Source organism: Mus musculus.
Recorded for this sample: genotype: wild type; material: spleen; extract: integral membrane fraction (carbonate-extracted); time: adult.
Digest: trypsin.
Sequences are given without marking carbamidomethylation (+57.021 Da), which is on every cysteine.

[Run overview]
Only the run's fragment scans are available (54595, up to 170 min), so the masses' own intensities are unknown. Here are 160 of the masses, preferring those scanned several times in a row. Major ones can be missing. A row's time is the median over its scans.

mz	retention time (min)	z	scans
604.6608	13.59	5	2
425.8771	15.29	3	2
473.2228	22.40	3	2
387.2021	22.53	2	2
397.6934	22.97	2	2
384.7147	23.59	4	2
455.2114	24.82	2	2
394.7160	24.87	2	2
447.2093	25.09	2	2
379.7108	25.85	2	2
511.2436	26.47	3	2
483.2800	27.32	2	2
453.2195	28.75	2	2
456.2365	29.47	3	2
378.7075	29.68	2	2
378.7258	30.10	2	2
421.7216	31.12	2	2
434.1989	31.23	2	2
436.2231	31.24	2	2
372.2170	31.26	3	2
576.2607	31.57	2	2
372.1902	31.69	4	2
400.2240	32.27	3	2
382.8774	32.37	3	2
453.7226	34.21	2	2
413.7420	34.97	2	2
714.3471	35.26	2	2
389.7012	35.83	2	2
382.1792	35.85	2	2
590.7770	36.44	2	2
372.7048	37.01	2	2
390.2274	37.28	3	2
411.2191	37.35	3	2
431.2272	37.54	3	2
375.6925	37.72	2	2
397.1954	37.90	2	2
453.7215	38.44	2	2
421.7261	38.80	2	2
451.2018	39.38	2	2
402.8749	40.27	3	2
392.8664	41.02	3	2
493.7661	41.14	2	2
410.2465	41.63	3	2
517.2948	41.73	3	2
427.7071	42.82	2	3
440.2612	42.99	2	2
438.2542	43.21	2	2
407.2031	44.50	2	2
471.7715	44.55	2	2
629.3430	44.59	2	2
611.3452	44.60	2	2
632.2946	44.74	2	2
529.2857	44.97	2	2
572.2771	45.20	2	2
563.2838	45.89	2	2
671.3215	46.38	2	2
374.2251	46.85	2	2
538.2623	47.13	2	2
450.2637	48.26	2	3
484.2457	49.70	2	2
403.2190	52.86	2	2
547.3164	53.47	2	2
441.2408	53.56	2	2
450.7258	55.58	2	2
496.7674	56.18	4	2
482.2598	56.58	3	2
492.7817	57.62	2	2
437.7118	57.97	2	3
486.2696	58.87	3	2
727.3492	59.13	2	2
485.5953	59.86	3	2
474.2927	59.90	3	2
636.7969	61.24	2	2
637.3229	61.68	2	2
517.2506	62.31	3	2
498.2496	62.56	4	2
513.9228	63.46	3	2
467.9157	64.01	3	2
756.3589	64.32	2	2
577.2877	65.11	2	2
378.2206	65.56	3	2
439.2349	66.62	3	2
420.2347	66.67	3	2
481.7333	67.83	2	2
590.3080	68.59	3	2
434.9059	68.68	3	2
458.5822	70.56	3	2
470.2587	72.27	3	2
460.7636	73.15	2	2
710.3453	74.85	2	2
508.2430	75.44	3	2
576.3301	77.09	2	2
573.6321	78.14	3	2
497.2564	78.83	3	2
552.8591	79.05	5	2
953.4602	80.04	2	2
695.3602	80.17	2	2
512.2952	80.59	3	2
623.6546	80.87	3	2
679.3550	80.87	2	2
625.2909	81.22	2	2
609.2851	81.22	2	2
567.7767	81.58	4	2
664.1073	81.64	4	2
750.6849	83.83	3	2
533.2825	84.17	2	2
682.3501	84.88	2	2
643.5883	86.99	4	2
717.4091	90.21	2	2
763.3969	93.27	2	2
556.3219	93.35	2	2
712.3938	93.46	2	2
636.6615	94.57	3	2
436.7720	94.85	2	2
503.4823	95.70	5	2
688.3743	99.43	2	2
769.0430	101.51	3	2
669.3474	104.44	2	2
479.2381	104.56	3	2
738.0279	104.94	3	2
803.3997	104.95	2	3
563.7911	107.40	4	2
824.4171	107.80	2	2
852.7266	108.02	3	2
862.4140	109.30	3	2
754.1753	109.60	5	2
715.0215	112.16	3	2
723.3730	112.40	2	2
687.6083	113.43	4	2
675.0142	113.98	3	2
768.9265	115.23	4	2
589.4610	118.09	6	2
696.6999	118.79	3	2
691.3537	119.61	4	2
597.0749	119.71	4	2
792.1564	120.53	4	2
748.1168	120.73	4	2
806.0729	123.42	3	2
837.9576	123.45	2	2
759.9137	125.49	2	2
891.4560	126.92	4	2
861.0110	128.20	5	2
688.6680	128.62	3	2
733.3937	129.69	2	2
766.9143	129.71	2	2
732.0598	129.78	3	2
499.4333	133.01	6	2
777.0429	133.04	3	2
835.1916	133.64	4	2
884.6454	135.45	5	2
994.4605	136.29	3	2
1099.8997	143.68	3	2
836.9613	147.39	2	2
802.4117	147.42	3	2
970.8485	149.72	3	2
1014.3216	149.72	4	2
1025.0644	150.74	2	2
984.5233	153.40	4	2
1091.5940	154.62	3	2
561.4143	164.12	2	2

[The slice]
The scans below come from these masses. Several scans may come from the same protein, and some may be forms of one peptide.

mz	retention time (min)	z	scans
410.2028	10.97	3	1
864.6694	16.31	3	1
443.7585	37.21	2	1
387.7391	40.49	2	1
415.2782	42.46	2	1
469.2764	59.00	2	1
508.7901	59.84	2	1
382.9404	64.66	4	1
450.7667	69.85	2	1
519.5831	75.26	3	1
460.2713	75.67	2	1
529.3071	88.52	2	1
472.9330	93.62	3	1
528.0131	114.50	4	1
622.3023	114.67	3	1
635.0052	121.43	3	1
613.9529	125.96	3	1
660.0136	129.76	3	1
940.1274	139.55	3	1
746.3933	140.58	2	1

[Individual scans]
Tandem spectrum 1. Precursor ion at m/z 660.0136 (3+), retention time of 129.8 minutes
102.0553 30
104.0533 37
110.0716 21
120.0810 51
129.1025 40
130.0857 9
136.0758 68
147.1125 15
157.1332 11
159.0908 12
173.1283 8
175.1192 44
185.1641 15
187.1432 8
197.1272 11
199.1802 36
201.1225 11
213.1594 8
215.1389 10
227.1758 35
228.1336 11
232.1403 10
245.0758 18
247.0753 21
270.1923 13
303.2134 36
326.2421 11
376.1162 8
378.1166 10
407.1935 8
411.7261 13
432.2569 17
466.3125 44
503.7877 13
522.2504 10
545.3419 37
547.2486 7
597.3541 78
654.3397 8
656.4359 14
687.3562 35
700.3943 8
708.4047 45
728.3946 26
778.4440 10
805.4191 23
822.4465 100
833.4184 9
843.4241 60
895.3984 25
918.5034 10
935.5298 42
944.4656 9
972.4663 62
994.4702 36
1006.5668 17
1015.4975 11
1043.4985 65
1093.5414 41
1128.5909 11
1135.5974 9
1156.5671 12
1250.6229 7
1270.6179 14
Annotation: 102.0553 = imm. E, 104.0533 = imm. M, 136.0758 = imm. Y, 175.1192 = y1, 197.1272 = internal-PV, 228.1336 = internal-LN, 245.0758 = internal-DE, 247.0753 = internal-MD, 270.1923 = b2, 303.2134 = y2, 376.1162 = internal-MDE, 378.1166 = internal-MMD, 411.7261 = y6++, 432.2569 = y3, 466.3125 = b4, 503.7877 = y8++, 522.2504 = b9++, 545.3419 = y4, 597.3541 = b5, 654.3397 = precursor-NH3+++, 700.3943 = a6, 708.4047 = y5, 728.3946 = b6, 805.4191 = y6-NH3, 822.4465 = y6, 843.4241 = b7, 918.5034 = y7-NH3, 935.5298 = y7, 944.4656 = a8, 972.4663 = b8, 1006.5668 = y8, 1043.4985 = b9, 1135.5974 = y9, 1250.6229 = y10, 1270.6179 = b11
Candidates:
1. RLPVMMDEALNYLEKR [99%]
Source protein: Dolichyl-phosphate beta-glucosyltransferase (Alg5, Q9DB25)

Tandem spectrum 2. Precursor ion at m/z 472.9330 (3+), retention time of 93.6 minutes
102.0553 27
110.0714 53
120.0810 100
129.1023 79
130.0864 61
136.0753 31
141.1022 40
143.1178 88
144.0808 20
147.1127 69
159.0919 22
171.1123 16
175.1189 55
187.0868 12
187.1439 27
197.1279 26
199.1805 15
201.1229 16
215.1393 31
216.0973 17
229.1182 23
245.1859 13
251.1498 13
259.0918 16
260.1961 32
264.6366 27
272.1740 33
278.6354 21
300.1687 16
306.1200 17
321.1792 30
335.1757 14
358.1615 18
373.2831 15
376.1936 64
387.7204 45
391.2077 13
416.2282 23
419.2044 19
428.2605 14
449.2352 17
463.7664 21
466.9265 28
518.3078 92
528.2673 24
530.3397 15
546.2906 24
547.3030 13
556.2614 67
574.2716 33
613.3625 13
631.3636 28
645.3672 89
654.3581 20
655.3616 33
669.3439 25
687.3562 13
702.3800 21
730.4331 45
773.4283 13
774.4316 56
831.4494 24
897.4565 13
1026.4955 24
Annotation: 102.0553 = a1, 110.0714 = imm. H, 129.1023 = y1-H2O, 130.0864 = y1-NH3, 147.1127 = y1, 187.1439 = y3++, 260.1961 = y2, 278.6354 = b5-H2O++, 306.1200 = b3-H2O, 335.1757 = b6-H2O++, 358.1615 = internal-VEE, 373.2831 = y3, 419.2044 = b4-H2O, 449.2352 = b8-H2O++, 466.9265 = precursor-H2O+++, 556.2614 = b5-H2O, 574.2716 = b5, 631.3636 = y5, 669.3439 = b6-H2O, 687.3562 = b6, 730.4331 = y6, 897.4565 = b8-H2O, 1026.4955 = b9-H2O
Candidates:
1. EGHIHIVEELLK [99%]
Source protein: Kinase D-interacting substrate of 220 kDa (Kidins220, E9Q9B7)

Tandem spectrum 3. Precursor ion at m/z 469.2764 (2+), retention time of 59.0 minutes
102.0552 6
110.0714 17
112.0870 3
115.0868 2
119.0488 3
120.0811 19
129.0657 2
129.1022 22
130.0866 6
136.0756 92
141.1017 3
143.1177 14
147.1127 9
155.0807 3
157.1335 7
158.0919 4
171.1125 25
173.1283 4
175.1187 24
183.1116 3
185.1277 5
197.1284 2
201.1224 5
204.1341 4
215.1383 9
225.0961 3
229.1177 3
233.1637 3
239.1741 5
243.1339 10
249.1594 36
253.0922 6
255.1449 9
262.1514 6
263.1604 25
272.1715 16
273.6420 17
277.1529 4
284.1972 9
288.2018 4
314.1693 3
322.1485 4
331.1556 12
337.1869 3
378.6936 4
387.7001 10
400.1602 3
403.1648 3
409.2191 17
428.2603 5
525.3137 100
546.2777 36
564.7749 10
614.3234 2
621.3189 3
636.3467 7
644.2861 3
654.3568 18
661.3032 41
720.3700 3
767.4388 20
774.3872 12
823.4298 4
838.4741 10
Annotation: 102.0552 = imm. E, 112.0870 = imm. R-NH3, 143.1177 = a2, 158.0919 = y1-NH3, 171.1125 = b2, 175.1187 = y1, 255.1449 = y2-NH3, 263.1604 = y5++, 272.1715 = y2, 284.1972 = b3, 314.1693 = internal-AIE, 428.2603 = y4, 525.3137 = y5, 636.3467 = y6-H2O, 654.3568 = y6, 767.4388 = y7, 838.4741 = y8
Candidates:
1. VAIEPGVPR [99%]
Source protein: Sorbitol dehydrogenase (Sord, Q64442)

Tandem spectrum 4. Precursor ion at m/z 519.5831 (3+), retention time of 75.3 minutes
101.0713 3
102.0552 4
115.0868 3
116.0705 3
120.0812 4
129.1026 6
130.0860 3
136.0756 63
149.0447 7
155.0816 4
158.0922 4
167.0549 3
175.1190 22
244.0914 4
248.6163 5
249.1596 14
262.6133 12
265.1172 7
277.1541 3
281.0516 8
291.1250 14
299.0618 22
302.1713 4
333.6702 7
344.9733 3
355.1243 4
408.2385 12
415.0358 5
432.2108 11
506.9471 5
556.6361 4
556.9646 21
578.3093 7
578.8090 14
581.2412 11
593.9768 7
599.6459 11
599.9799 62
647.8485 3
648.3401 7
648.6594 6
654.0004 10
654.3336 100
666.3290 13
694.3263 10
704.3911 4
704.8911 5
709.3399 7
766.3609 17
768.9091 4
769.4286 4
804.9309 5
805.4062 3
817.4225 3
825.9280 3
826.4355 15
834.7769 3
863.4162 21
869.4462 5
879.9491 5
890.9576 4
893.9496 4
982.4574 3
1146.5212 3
Annotation: 136.0756 = imm. Y, 158.0922 = y1-NH3, 175.1190 = y1, 262.6133 = b4++, 291.1250 = b5++, 432.2108 = y7++, 581.2412 = b5, 666.3290 = a6, 694.3263 = b6, 709.3399 = y5, 766.3609 = y6, 863.4162 = y7
Candidates:
1. S(+27.99)RDHGLPGYNAWR [50%]
2. (+27.99)-SRDHGLPGYNAWR [15%]
Same sequence; the site is what is uncertain.
Source protein: Myeloperoxidase (Mpo, P11247) (or a close relative), if the peptide is right

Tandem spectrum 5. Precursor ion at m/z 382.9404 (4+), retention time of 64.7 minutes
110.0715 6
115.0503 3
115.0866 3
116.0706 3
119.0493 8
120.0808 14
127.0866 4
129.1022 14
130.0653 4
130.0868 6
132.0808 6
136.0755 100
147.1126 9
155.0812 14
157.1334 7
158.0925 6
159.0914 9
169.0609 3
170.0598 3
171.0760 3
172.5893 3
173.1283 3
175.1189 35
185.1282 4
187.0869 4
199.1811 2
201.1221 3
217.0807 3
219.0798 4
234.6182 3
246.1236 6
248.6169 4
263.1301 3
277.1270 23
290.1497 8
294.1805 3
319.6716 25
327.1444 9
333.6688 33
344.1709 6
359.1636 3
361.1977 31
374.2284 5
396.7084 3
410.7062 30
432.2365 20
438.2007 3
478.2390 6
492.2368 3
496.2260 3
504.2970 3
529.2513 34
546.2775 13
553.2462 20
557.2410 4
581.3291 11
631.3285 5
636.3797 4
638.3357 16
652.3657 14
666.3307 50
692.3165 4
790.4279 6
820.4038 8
Annotation: 110.0715 = imm. H, 127.0866 = internal-PG-CO, 136.0755 = imm. Y, 155.0812 = internal-PG, 158.0925 = y1-NH3, 159.0914 = imm. W, 172.5893 = y2-NH3++, 175.1189 = y1, 248.6169 = b4++, 277.1270 = b5++, 333.6688 = b6++, 344.1709 = y2-NH3, 359.1636 = b3, 361.1977 = y2, 410.7062 = b8++, 432.2365 = y3, 492.2368 = b9++, 496.2260 = b4, 529.2513 = y4-NH3, 546.2775 = y4, 553.2462 = b5, 638.3357 = a6, 666.3307 = b6, 692.3165 = y5-NH3, 820.4038 = b8
Candidates:
1. SRDHGLPGYNAWR [99%]
Source protein: Myeloperoxidase (Mpo, P11247) (or a close relative)

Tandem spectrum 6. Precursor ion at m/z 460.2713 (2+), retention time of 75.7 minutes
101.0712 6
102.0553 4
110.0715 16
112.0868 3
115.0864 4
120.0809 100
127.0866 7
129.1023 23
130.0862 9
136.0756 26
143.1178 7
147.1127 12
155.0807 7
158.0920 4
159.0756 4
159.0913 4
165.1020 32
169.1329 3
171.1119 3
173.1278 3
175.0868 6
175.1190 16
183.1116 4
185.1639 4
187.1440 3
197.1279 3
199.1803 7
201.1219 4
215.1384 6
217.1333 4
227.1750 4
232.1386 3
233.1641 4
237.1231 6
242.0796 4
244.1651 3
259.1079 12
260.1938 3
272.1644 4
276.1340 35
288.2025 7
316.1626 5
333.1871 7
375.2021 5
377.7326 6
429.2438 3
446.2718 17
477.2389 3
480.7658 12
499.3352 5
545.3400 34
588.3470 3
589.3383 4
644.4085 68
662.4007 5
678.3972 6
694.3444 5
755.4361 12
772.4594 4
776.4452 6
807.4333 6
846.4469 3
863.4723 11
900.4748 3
Annotation: 101.0712 = imm. Q, 112.0868 = imm. R-NH3, 120.0809 = imm. F, 158.0920 = y1-NH3, 159.0756 = internal-TG, 175.1190 = y1, 187.1440 = internal-LT-CO, 197.1279 = internal-LT-H2O, 215.1384 = internal-LT, 232.1386 = y2, 259.1079 = b2-NH3, 276.1340 = b2, 316.1626 = y3-NH3, 333.1871 = y3, 375.2021 = b3, 377.7326 = y7-H2O++, 429.2438 = y4-NH3, 446.2718 = y4, 545.3400 = y5, 644.4085 = y6, 755.4361 = y7-NH3, 772.4594 = y7
Candidates:
1. FQVVLTGR [99%]
Source protein: Anthrax toxin receptor 2 (Antxr2, Q6DFX2)

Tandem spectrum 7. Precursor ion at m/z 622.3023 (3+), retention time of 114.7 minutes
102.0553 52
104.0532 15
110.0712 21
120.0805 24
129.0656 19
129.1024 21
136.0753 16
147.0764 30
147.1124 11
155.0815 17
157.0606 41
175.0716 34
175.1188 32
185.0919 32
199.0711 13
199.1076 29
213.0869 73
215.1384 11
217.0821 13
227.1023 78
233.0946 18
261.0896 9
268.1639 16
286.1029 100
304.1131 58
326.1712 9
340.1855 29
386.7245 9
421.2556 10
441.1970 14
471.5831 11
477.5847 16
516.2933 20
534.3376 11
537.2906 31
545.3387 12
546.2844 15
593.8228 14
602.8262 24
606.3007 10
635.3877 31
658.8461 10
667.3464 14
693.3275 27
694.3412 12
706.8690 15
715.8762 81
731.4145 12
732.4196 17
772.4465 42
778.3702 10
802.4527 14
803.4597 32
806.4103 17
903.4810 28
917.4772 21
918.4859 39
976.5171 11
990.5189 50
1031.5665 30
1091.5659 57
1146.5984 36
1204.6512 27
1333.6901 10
Annotation: 102.0553 = imm. E, 104.0532 = imm. M, 110.0712 = imm. H, 120.0805 = imm. F, 147.0764 = a2, 157.0606 = b2-H2O, 175.0716 = b2, 175.1188 = y1, 199.0711 = internal-SE-H2O, 199.1076 = internal-PE-CO, 215.1384 = internal-LT, 217.0821 = internal-SE, 227.1023 = internal-PE, 233.0946 = internal-EM-CO, 261.0896 = internal-EM, 286.1029 = b3-H2O, 304.1131 = b3, 340.1855 = internal-PEL, 386.7245 = y6++, 421.2556 = y3, 534.3376 = y4, 546.2844 = y9++, 593.8228 = y10-H2O++, 602.8262 = y10++, 635.3877 = y5, 667.3464 = y11++, 706.8690 = y12-H2O++, 715.8762 = y12++, 772.4465 = y6, 903.4810 = y7, 990.5189 = y8, 1091.5659 = y9, 1204.6512 = y10, 1333.6901 = y11
Candidates:
1. SSEMPELTSMHTLFVR [99%]
Source protein: Myeloperoxidase (Mpo, P11247)

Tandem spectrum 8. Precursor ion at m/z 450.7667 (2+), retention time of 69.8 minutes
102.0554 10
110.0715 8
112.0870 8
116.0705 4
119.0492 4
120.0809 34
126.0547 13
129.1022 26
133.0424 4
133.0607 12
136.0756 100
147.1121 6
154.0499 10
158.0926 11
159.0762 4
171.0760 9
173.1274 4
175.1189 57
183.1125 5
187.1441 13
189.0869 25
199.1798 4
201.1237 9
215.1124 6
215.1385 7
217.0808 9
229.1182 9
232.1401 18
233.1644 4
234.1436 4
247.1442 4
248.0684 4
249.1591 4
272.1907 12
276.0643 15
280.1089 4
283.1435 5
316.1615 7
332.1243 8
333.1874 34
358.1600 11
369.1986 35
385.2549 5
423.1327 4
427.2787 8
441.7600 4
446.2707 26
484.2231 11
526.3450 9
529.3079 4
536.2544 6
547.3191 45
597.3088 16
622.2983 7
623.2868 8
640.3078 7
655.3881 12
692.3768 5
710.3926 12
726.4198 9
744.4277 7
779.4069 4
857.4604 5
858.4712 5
Annotation: 102.0554 = imm. E, 112.0870 = imm. R-NH3, 158.0926 = y1-NH3, 175.1189 = y1, 201.1237 = a2, 229.1182 = b2, 272.1907 = y4++, 358.1600 = b3, 427.2787 = y3-NH3, 441.7600 = precursor-H2O++, 526.3450 = y4-NH3, 655.3881 = y5-NH3, 726.4198 = b6
Candidates:
1. LDEVRLR [40%]
Source protein: EKC/KEOPS complex subunit Tp53rkb (Tp53rkb, Q99PW4), if the peptide is right
Likely interfering peptide: SEDCFILDHGR, charge 3, m/z 450.20; its peaks: 217.0808 = b2, 232.1401 = y2, 369.1986 = y3, 484.2231 = y4, 597.3088 = y5, 710.3926 = y6, 857.4604 = y7

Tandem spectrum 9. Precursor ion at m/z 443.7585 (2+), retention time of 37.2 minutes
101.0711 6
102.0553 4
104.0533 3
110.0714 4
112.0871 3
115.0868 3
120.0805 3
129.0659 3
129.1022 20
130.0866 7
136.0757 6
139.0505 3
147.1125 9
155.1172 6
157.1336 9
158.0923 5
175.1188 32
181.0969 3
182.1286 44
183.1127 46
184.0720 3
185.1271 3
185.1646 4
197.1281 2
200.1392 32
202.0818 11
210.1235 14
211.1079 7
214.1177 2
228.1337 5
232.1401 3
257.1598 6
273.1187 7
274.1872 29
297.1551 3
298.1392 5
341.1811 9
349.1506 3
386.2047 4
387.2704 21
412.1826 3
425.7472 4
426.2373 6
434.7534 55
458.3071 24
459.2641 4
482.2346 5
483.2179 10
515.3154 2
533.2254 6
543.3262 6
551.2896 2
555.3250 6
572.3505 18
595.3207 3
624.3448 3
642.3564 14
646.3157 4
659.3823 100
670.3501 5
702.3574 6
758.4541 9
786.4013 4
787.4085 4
Annotation: 101.0711 = a1, 112.0871 = imm. R-NH3, 157.1336 = internal-AI-CO, 158.0923 = y1-NH3, 175.1188 = y1, 184.0720 = internal-SN-H2O, 185.1271 = internal-AI, 200.1392 = a2, 202.0818 = internal-SN, 210.1235 = b2-H2O, 211.1079 = b2-NH3, 228.1337 = b2, 257.1598 = y2-NH3, 273.1187 = internal-SNA, 274.1872 = y2, 297.1551 = b3-H2O, 298.1392 = b3-NH3, 386.2047 = internal-SNAI, 387.2704 = y3, 412.1826 = b4-NH3, 434.7534 = precursor-H2O++, 458.3071 = y4, 482.2346 = b5-H2O, 483.2179 = b5-NH3, 555.3250 = y5-NH3, 572.3505 = y5, 595.3207 = b6-H2O, 642.3564 = y6-NH3, 659.3823 = y6, 758.4541 = y7
Candidates:
1. QVSNAIVR [99%]
Source protein: Myeloperoxidase (Mpo, P11247)

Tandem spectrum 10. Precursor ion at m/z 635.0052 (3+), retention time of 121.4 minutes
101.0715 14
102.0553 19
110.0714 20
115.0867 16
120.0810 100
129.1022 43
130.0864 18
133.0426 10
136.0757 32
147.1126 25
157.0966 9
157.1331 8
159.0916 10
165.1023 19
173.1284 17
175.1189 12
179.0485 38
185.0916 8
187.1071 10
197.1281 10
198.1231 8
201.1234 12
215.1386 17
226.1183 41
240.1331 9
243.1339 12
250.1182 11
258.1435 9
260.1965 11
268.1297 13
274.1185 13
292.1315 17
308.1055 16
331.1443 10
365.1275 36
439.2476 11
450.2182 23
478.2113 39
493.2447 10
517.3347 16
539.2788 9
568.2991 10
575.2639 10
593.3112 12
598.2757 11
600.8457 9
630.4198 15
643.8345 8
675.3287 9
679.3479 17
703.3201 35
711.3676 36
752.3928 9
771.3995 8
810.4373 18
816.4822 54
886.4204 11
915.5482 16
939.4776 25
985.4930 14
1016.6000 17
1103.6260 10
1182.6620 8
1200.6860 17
Annotation: 101.0715 = imm. Q, 102.0553 = imm. E, 120.0810 = imm. F, 129.1022 = y1-H2O, 130.0864 = y1-NH3, 133.0426 = imm. C(cam), 147.1126 = y1, 240.1331 = internal-TVG-H2O, 258.1435 = internal-TVG, 260.1965 = y2, 308.1055 = b2, 331.1443 = internal-CGL, 365.1275 = b3, 450.2182 = a4, 478.2113 = b4, 517.3347 = y5, 575.2639 = b5, 600.8457 = y12++, 630.4198 = y6, 675.3287 = a6, 703.3201 = b6, 816.4822 = y8, 915.5482 = y9, 1016.6000 = y10, 1103.6260 = y11, 1182.6620 = y12-H2O, 1200.6860 = y12
Candidates:
1. FCGLPQPSTVGELGTVLK [99%]
Source protein: Myeloperoxidase (Mpo, P11247)

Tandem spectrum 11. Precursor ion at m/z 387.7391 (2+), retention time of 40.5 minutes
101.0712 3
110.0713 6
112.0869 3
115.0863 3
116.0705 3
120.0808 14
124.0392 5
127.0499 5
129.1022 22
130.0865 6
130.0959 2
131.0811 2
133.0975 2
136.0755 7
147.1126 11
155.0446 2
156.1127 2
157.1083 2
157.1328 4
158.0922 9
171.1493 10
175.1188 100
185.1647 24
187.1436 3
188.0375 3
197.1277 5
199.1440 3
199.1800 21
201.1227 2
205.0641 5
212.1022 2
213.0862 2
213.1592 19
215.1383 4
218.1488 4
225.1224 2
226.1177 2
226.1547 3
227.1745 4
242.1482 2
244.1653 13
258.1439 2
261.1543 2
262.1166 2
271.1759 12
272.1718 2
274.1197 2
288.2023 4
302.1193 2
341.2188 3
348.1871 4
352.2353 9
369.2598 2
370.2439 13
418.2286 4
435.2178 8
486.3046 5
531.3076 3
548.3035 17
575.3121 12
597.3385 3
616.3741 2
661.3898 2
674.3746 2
Annotation: 129.1022 = y1-H2O, 130.0865 = y1-NH3, 147.1126 = y1, 199.1800 = a2, 227.1745 = b2, 261.1543 = y2, 348.1871 = y3, 435.2178 = y4, 548.3035 = y5, 661.3898 = y6
Candidates:
1. LIISSNK [95%]
Source protein: Leucine-rich repeat-containing protein 40 (Lrrc40, Q9CRC8) (or a close relative)

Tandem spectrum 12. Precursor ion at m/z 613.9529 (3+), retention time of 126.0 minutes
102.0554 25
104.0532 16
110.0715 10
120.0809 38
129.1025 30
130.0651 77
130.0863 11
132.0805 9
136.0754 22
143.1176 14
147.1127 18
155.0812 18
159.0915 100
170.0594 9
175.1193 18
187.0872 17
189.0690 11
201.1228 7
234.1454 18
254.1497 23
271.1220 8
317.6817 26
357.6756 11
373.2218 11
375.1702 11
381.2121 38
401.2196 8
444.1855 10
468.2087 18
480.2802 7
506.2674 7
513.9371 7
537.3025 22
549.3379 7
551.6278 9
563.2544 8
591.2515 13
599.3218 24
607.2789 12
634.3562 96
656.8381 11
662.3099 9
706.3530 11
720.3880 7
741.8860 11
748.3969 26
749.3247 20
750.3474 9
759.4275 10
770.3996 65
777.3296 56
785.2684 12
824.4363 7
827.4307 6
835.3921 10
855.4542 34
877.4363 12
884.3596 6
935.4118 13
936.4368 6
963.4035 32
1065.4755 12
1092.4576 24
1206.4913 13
Annotation: 102.0554 = imm. E, 120.0809 = imm. F, 129.1025 = y1-H2O, 130.0863 = y1-NH3, 147.1127 = y1, 155.0812 = internal-PG, 159.0915 = imm. W, 234.1454 = y2, 254.1497 = internal-PGV, 317.6817 = y6++, 381.2121 = y3, 401.2196 = internal-PGVF, 444.1855 = b4, 480.2802 = y4, 537.3025 = y5, 563.2544 = a5, 591.2515 = b5, 634.3562 = y6, 748.3969 = y7, 777.3296 = b6, 877.4363 = y8, 935.4118 = a7, 963.4035 = b7, 1092.4576 = b8, 1206.4913 = b9
Candidates:
1. DGDRFWWENPGVFSK [99%]
Source protein: Myeloperoxidase (Mpo, P11247)

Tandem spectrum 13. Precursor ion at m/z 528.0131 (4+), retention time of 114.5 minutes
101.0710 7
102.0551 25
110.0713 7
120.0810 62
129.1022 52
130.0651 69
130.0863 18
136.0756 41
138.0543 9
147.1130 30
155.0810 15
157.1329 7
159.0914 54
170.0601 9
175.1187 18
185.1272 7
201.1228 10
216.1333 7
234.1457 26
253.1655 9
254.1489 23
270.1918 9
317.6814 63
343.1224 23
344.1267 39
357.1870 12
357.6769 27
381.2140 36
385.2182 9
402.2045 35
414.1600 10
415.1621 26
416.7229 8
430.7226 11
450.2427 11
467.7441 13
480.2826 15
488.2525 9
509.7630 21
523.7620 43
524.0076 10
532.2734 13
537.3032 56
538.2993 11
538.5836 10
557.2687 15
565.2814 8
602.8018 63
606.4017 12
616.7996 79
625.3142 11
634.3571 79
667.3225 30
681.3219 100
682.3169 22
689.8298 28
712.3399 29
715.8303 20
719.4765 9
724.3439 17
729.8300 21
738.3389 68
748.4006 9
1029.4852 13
Relative to scan 12, the neutral mass is about 269.19 Da heavier. Shared peaks include scan 12's y1, y2, y3, y4, y5, y6, y6++ and y7.
Annotation: 102.0551 = imm. E, 120.0810 = imm. F, 129.1022 = y1-H2O, 130.0863 = y1-NH3, 147.1130 = y1, 155.0810 = internal-PG, 159.0914 = imm. W, 216.1333 = y2-H2O, 234.1457 = y2, 253.1655 = b2-NH3, 254.1489 = internal-PGV, 270.1918 = b2, 317.6814 = y6++, 357.1870 = b6++, 381.2140 = y3, 385.2182 = b3, 430.7226 = b7++, 480.2826 = y4, 488.2525 = internal-PGVFS, 523.7620 = b8++, 537.3032 = y5, 557.2687 = b5, 616.7996 = b9++, 634.3571 = y6, 681.3219 = b10++, 689.8298 = y11-H2O++, 729.8300 = b11-NH3++, 738.3389 = b11++, 748.4006 = y7, 1029.4852 = b8-NH3
Candidates:
1. LRDGDRFWWENPGVFSK [99%]
Source protein: Myeloperoxidase (Mpo, P11247)

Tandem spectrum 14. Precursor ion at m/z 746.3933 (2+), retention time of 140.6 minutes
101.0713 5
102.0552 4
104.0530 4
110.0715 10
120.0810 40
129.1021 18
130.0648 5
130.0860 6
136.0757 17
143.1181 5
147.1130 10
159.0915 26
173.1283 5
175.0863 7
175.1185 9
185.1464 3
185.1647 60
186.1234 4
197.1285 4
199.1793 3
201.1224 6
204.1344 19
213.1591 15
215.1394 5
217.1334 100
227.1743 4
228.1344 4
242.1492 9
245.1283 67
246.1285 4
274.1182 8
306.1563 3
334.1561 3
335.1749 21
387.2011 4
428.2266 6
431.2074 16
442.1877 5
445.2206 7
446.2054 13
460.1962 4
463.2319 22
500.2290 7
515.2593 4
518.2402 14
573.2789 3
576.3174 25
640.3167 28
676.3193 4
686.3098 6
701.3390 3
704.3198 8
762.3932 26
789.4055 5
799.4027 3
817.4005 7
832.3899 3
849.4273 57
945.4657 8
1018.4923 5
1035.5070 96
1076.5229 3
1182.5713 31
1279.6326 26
Annotation: 101.0713 = imm. Q, 104.0530 = imm. M, 120.0810 = imm. F, 129.1021 = y1-H2O, 130.0860 = y1-NH3, 147.1130 = y1, 159.0915 = imm. W, 185.1647 = a2, 186.1234 = y2-H2O, 197.1285 = internal-VP, 204.1344 = y2, 213.1591 = b2, 217.1334 = internal-PF-CO, 242.1492 = internal-LQ, 245.1283 = internal-PF, 274.1182 = internal-WS, 334.1561 = internal-FW, 335.1749 = y3, 387.2011 = internal-SWL, 428.2266 = internal-WLQ, 431.2074 = internal-PFW, 442.1877 = internal-WSW-H2O, 445.2206 = y4-H2O, 446.2054 = y4-NH3, 460.1962 = internal-WSW, 463.2319 = y4, 515.2593 = internal-SWLQ, 518.2402 = internal-PFWS, 573.2789 = internal-WSWL, 576.3174 = y5, 640.3167 = y10++, 704.3198 = internal-PFWSW, 762.3932 = y6, 817.4005 = internal-PFWSWL, 849.4273 = y7, 1018.4923 = y8-NH3, 1035.5070 = y8, 1182.5713 = y9, 1279.6326 = y10
Candidates:
1. LVPFWSWLQMGK [99%]
Source protein: Dolichyl-phosphate beta-glucosyltransferase (Alg5, Q9DB25)

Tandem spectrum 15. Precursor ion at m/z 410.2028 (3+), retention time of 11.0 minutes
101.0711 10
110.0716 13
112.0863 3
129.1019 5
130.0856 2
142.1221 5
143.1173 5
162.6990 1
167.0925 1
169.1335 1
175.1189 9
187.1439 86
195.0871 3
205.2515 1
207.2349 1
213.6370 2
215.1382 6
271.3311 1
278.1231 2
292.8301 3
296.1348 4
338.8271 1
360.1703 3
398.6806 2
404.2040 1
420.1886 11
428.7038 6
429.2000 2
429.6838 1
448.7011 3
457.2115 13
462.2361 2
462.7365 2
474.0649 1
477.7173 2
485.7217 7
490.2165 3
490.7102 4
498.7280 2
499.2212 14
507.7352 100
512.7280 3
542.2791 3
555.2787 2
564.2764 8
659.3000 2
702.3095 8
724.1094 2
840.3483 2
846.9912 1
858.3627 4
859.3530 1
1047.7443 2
Annotation: 110.0716 = imm. H, 112.0863 = imm. R-NH3, 167.0925 = internal-GH-CO, 175.1189 = y1, 187.1439 = a2, 195.0871 = internal-GH, 215.1382 = b2, 278.1231 = internal-TGH-H2O, 296.1348 = internal-TGH, 338.8271 = y8+++, 360.1703 = y5++, 404.2040 = precursor-H2O+++, 420.1886 = y6-NH3++, 428.7038 = y6++, 448.7011 = y7-NH3++, 457.2115 = y7++, 498.7280 = y8-H2O++, 499.2212 = y8-NH3++, 507.7352 = y8++, 542.2791 = y4-NH3, 564.2764 = y9++, 702.3095 = y5-NH3
Candidates:
1. TITGHCNNRR [99%]
Source protein: Myeloperoxidase (Mpo, P11247)

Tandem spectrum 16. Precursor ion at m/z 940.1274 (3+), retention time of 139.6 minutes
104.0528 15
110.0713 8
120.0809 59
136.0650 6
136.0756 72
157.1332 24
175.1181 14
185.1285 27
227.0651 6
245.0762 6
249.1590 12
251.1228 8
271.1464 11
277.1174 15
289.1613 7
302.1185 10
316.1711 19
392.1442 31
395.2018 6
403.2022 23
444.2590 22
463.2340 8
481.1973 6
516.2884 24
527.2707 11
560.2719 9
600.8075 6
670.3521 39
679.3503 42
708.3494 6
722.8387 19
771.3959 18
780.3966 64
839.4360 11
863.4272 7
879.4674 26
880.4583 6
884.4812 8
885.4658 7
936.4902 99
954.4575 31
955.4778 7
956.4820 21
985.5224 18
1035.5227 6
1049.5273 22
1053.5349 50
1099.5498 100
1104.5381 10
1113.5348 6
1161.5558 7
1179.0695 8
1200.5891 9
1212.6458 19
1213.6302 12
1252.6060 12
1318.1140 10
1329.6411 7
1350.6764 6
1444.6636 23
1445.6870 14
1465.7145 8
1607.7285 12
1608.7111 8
Annotation: 104.0528 = imm. M, 110.0713 = imm. H, 120.0809 = imm. F, 157.1332 = a2, 175.1181 = y1, 185.1285 = b2, 316.1711 = b3, 444.2590 = y4, 463.2340 = b4, 670.3521 = y6, 771.3959 = y7, 863.4272 = y15++, 884.4812 = y8, 985.5224 = y9, 1104.5381 = y19-NH3++, 1179.0695 = b20-H2O++, 1213.6302 = y11, 1350.6764 = y12, 1465.7145 = y13
Candidates:
1. ALMFMQWGQFLDHDITLTPEPATR [99%]
Source protein: Myeloperoxidase (Mpo, P11247)

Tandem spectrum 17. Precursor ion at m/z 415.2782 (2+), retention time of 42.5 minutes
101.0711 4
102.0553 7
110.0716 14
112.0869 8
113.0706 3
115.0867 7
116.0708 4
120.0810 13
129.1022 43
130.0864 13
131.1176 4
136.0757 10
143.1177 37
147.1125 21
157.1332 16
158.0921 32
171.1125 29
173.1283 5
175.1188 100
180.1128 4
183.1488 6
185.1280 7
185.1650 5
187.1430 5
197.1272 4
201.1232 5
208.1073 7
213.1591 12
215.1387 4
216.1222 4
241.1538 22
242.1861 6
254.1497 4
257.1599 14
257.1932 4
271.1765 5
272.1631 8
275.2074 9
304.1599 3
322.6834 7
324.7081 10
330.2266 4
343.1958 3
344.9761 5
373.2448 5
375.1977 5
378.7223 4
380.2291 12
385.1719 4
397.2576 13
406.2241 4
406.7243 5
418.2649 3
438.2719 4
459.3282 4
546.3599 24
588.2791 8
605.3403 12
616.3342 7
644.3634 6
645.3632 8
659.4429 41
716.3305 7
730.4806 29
Annotation: 129.1022 = y1-H2O, 130.0864 = y1-NH3, 143.1177 = a2, 147.1125 = y1, 171.1125 = b2, 275.2074 = y2, 330.2266 = y6++, 343.1958 = internal-ALSA, 459.3282 = y4, 546.3599 = y5, 659.4429 = y6, 730.4806 = y7
Candidates:
1. VALSALKK [99%]
Source protein: Rho-related GTP-binding protein RhoF (Rhof, Q8BYP3)

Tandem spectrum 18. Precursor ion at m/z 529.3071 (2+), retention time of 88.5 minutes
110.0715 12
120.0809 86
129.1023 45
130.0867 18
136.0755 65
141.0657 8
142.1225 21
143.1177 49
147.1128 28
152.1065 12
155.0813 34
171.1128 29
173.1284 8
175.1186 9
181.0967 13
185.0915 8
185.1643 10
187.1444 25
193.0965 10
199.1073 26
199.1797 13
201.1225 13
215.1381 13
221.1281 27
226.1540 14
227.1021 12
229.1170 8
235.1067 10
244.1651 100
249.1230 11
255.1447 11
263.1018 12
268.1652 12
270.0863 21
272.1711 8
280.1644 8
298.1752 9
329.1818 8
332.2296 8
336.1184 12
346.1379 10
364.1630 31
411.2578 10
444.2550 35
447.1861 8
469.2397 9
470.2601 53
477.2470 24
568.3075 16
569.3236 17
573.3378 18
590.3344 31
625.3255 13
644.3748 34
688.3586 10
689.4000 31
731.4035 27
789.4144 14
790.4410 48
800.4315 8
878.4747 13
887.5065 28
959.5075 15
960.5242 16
Annotation: 129.1023 = y1-H2O, 130.0867 = y1-NH3, 143.1177 = a2, 147.1128 = y1, 171.1128 = b2, 268.1652 = b3, 280.1644 = internal-PTV-H2O, 298.1752 = internal-PTV, 364.1630 = y3, 411.2578 = internal-IPTV, 444.2550 = y8++, 477.2470 = y4, 590.3344 = y5, 689.4000 = y6, 790.4410 = y7, 887.5065 = y8
Candidates:
1. GIPTVLIGCK [99%]
Source protein: Rho-related GTP-binding protein RhoF (Rhof, Q8BYP3)

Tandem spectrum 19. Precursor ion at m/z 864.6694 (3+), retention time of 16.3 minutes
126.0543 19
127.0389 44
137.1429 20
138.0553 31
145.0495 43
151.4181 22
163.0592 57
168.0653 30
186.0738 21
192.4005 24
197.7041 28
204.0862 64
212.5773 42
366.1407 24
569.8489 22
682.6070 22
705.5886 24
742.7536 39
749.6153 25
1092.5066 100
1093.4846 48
Annotation: nothing assigned
Candidates: unknown

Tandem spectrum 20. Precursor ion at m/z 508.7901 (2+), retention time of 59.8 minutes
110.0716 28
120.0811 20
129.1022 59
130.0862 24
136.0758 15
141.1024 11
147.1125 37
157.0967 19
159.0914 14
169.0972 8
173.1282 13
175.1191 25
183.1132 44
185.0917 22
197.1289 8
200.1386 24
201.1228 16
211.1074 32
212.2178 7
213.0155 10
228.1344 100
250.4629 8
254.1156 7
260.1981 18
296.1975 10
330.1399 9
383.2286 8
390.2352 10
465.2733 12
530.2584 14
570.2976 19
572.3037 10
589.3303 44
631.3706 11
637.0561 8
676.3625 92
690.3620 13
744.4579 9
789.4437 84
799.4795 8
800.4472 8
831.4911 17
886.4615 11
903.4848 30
Annotation: 129.1022 = y1-H2O, 130.0862 = y1-NH3, 147.1125 = y1, 173.1282 = internal-LS-CO, 183.1132 = internal-LS-H2O, 200.1386 = a2, 201.1228 = internal-LS, 211.1074 = b2-NH3, 228.1344 = b2, 260.1981 = y2, 330.1399 = internal-SNQ, 572.3037 = y5-NH3, 589.3303 = y5, 676.3625 = y6, 789.4437 = y7, 886.4615 = y8-NH3, 903.4848 = y8
Candidates:
1. LNLSSNQLK [90%]
2. INSLNQSIK [5%]
More than one sequence is compatible with the scan.
Source protein: Leucine-rich repeat-containing protein 40 (Lrrc40, Q9CRC8)

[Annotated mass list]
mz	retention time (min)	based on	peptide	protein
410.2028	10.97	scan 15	TITGHCNNRR	Mpo
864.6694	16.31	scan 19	not assigned	-
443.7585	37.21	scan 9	QVSNAIVR	Mpo
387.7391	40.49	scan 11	LIISSNK	Lrrc40 (or a close relative)
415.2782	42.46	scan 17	VALSALKK	Rhof
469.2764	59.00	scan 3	VAIEPGVPR	Sord
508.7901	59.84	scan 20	LNLSSNQLK	Lrrc40
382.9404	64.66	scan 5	SRDHGLPGYNAWR	Mpo (or a close relative)
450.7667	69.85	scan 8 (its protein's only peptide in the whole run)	LDEVRLR (only a guess)	Tp53rkb, if the peptide is right (rests on one peptide)
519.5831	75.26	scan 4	S(+27.99)RDHGLPGYNAWR (uncertain)	Mpo (or a close relative), if the peptide is right
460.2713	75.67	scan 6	FQVVLTGR	Antxr2
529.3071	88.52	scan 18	GIPTVLIGCK	Rhof
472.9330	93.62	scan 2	EGHIHIVEELLK	Kidins220
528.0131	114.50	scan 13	LRDGDRFWWENPGVFSK	Mpo
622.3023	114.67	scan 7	SSEMPELTSMHTLFVR	Mpo
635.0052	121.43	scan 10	FCGLPQPSTVGELGTVLK	Mpo
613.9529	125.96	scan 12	DGDRFWWENPGVFSK	Mpo
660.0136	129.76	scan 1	RLPVMMDEALNYLEKR	Alg5
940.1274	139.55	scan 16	ALMFMQWGQFLDHDITLTPEPATR	Mpo
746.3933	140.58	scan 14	LVPFWSWLQMGK	Alg5

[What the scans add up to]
- Scans 1 and 14: 2 peptides of Dolichyl-phosphate beta-glucosyltransferase (Alg5, Q9DB25). These scans cover residues 79-94 and 290-301 of its 324 residues.
- Scans 5, 7, 9, 10, 12, 13, 15 and 16: 8 peptides of Myeloperoxidase (Mpo, P11247). These scans cover residues 149-158, 203-210, 223-246, 380-395, 565-577, 579-596 and 646-662 of its 718 residues. 1 of the peptides could also come from a close relative. Scan 4 may belong here too.
- Scans 11 and 20: 2 peptides of Leucine-rich repeat-containing protein 40 (Lrrc40, Q9CRC8). These scans cover residues 87-93 and 202-210 of its 602 residues. 1 of the peptides could also come from a close relative.
- Scans 17 and 18: 2 peptides of Rho-related GTP-binding protein RhoF (Rhof, Q8BYP3). These scans cover residues 123-132 and 191-198 of its 211 residues.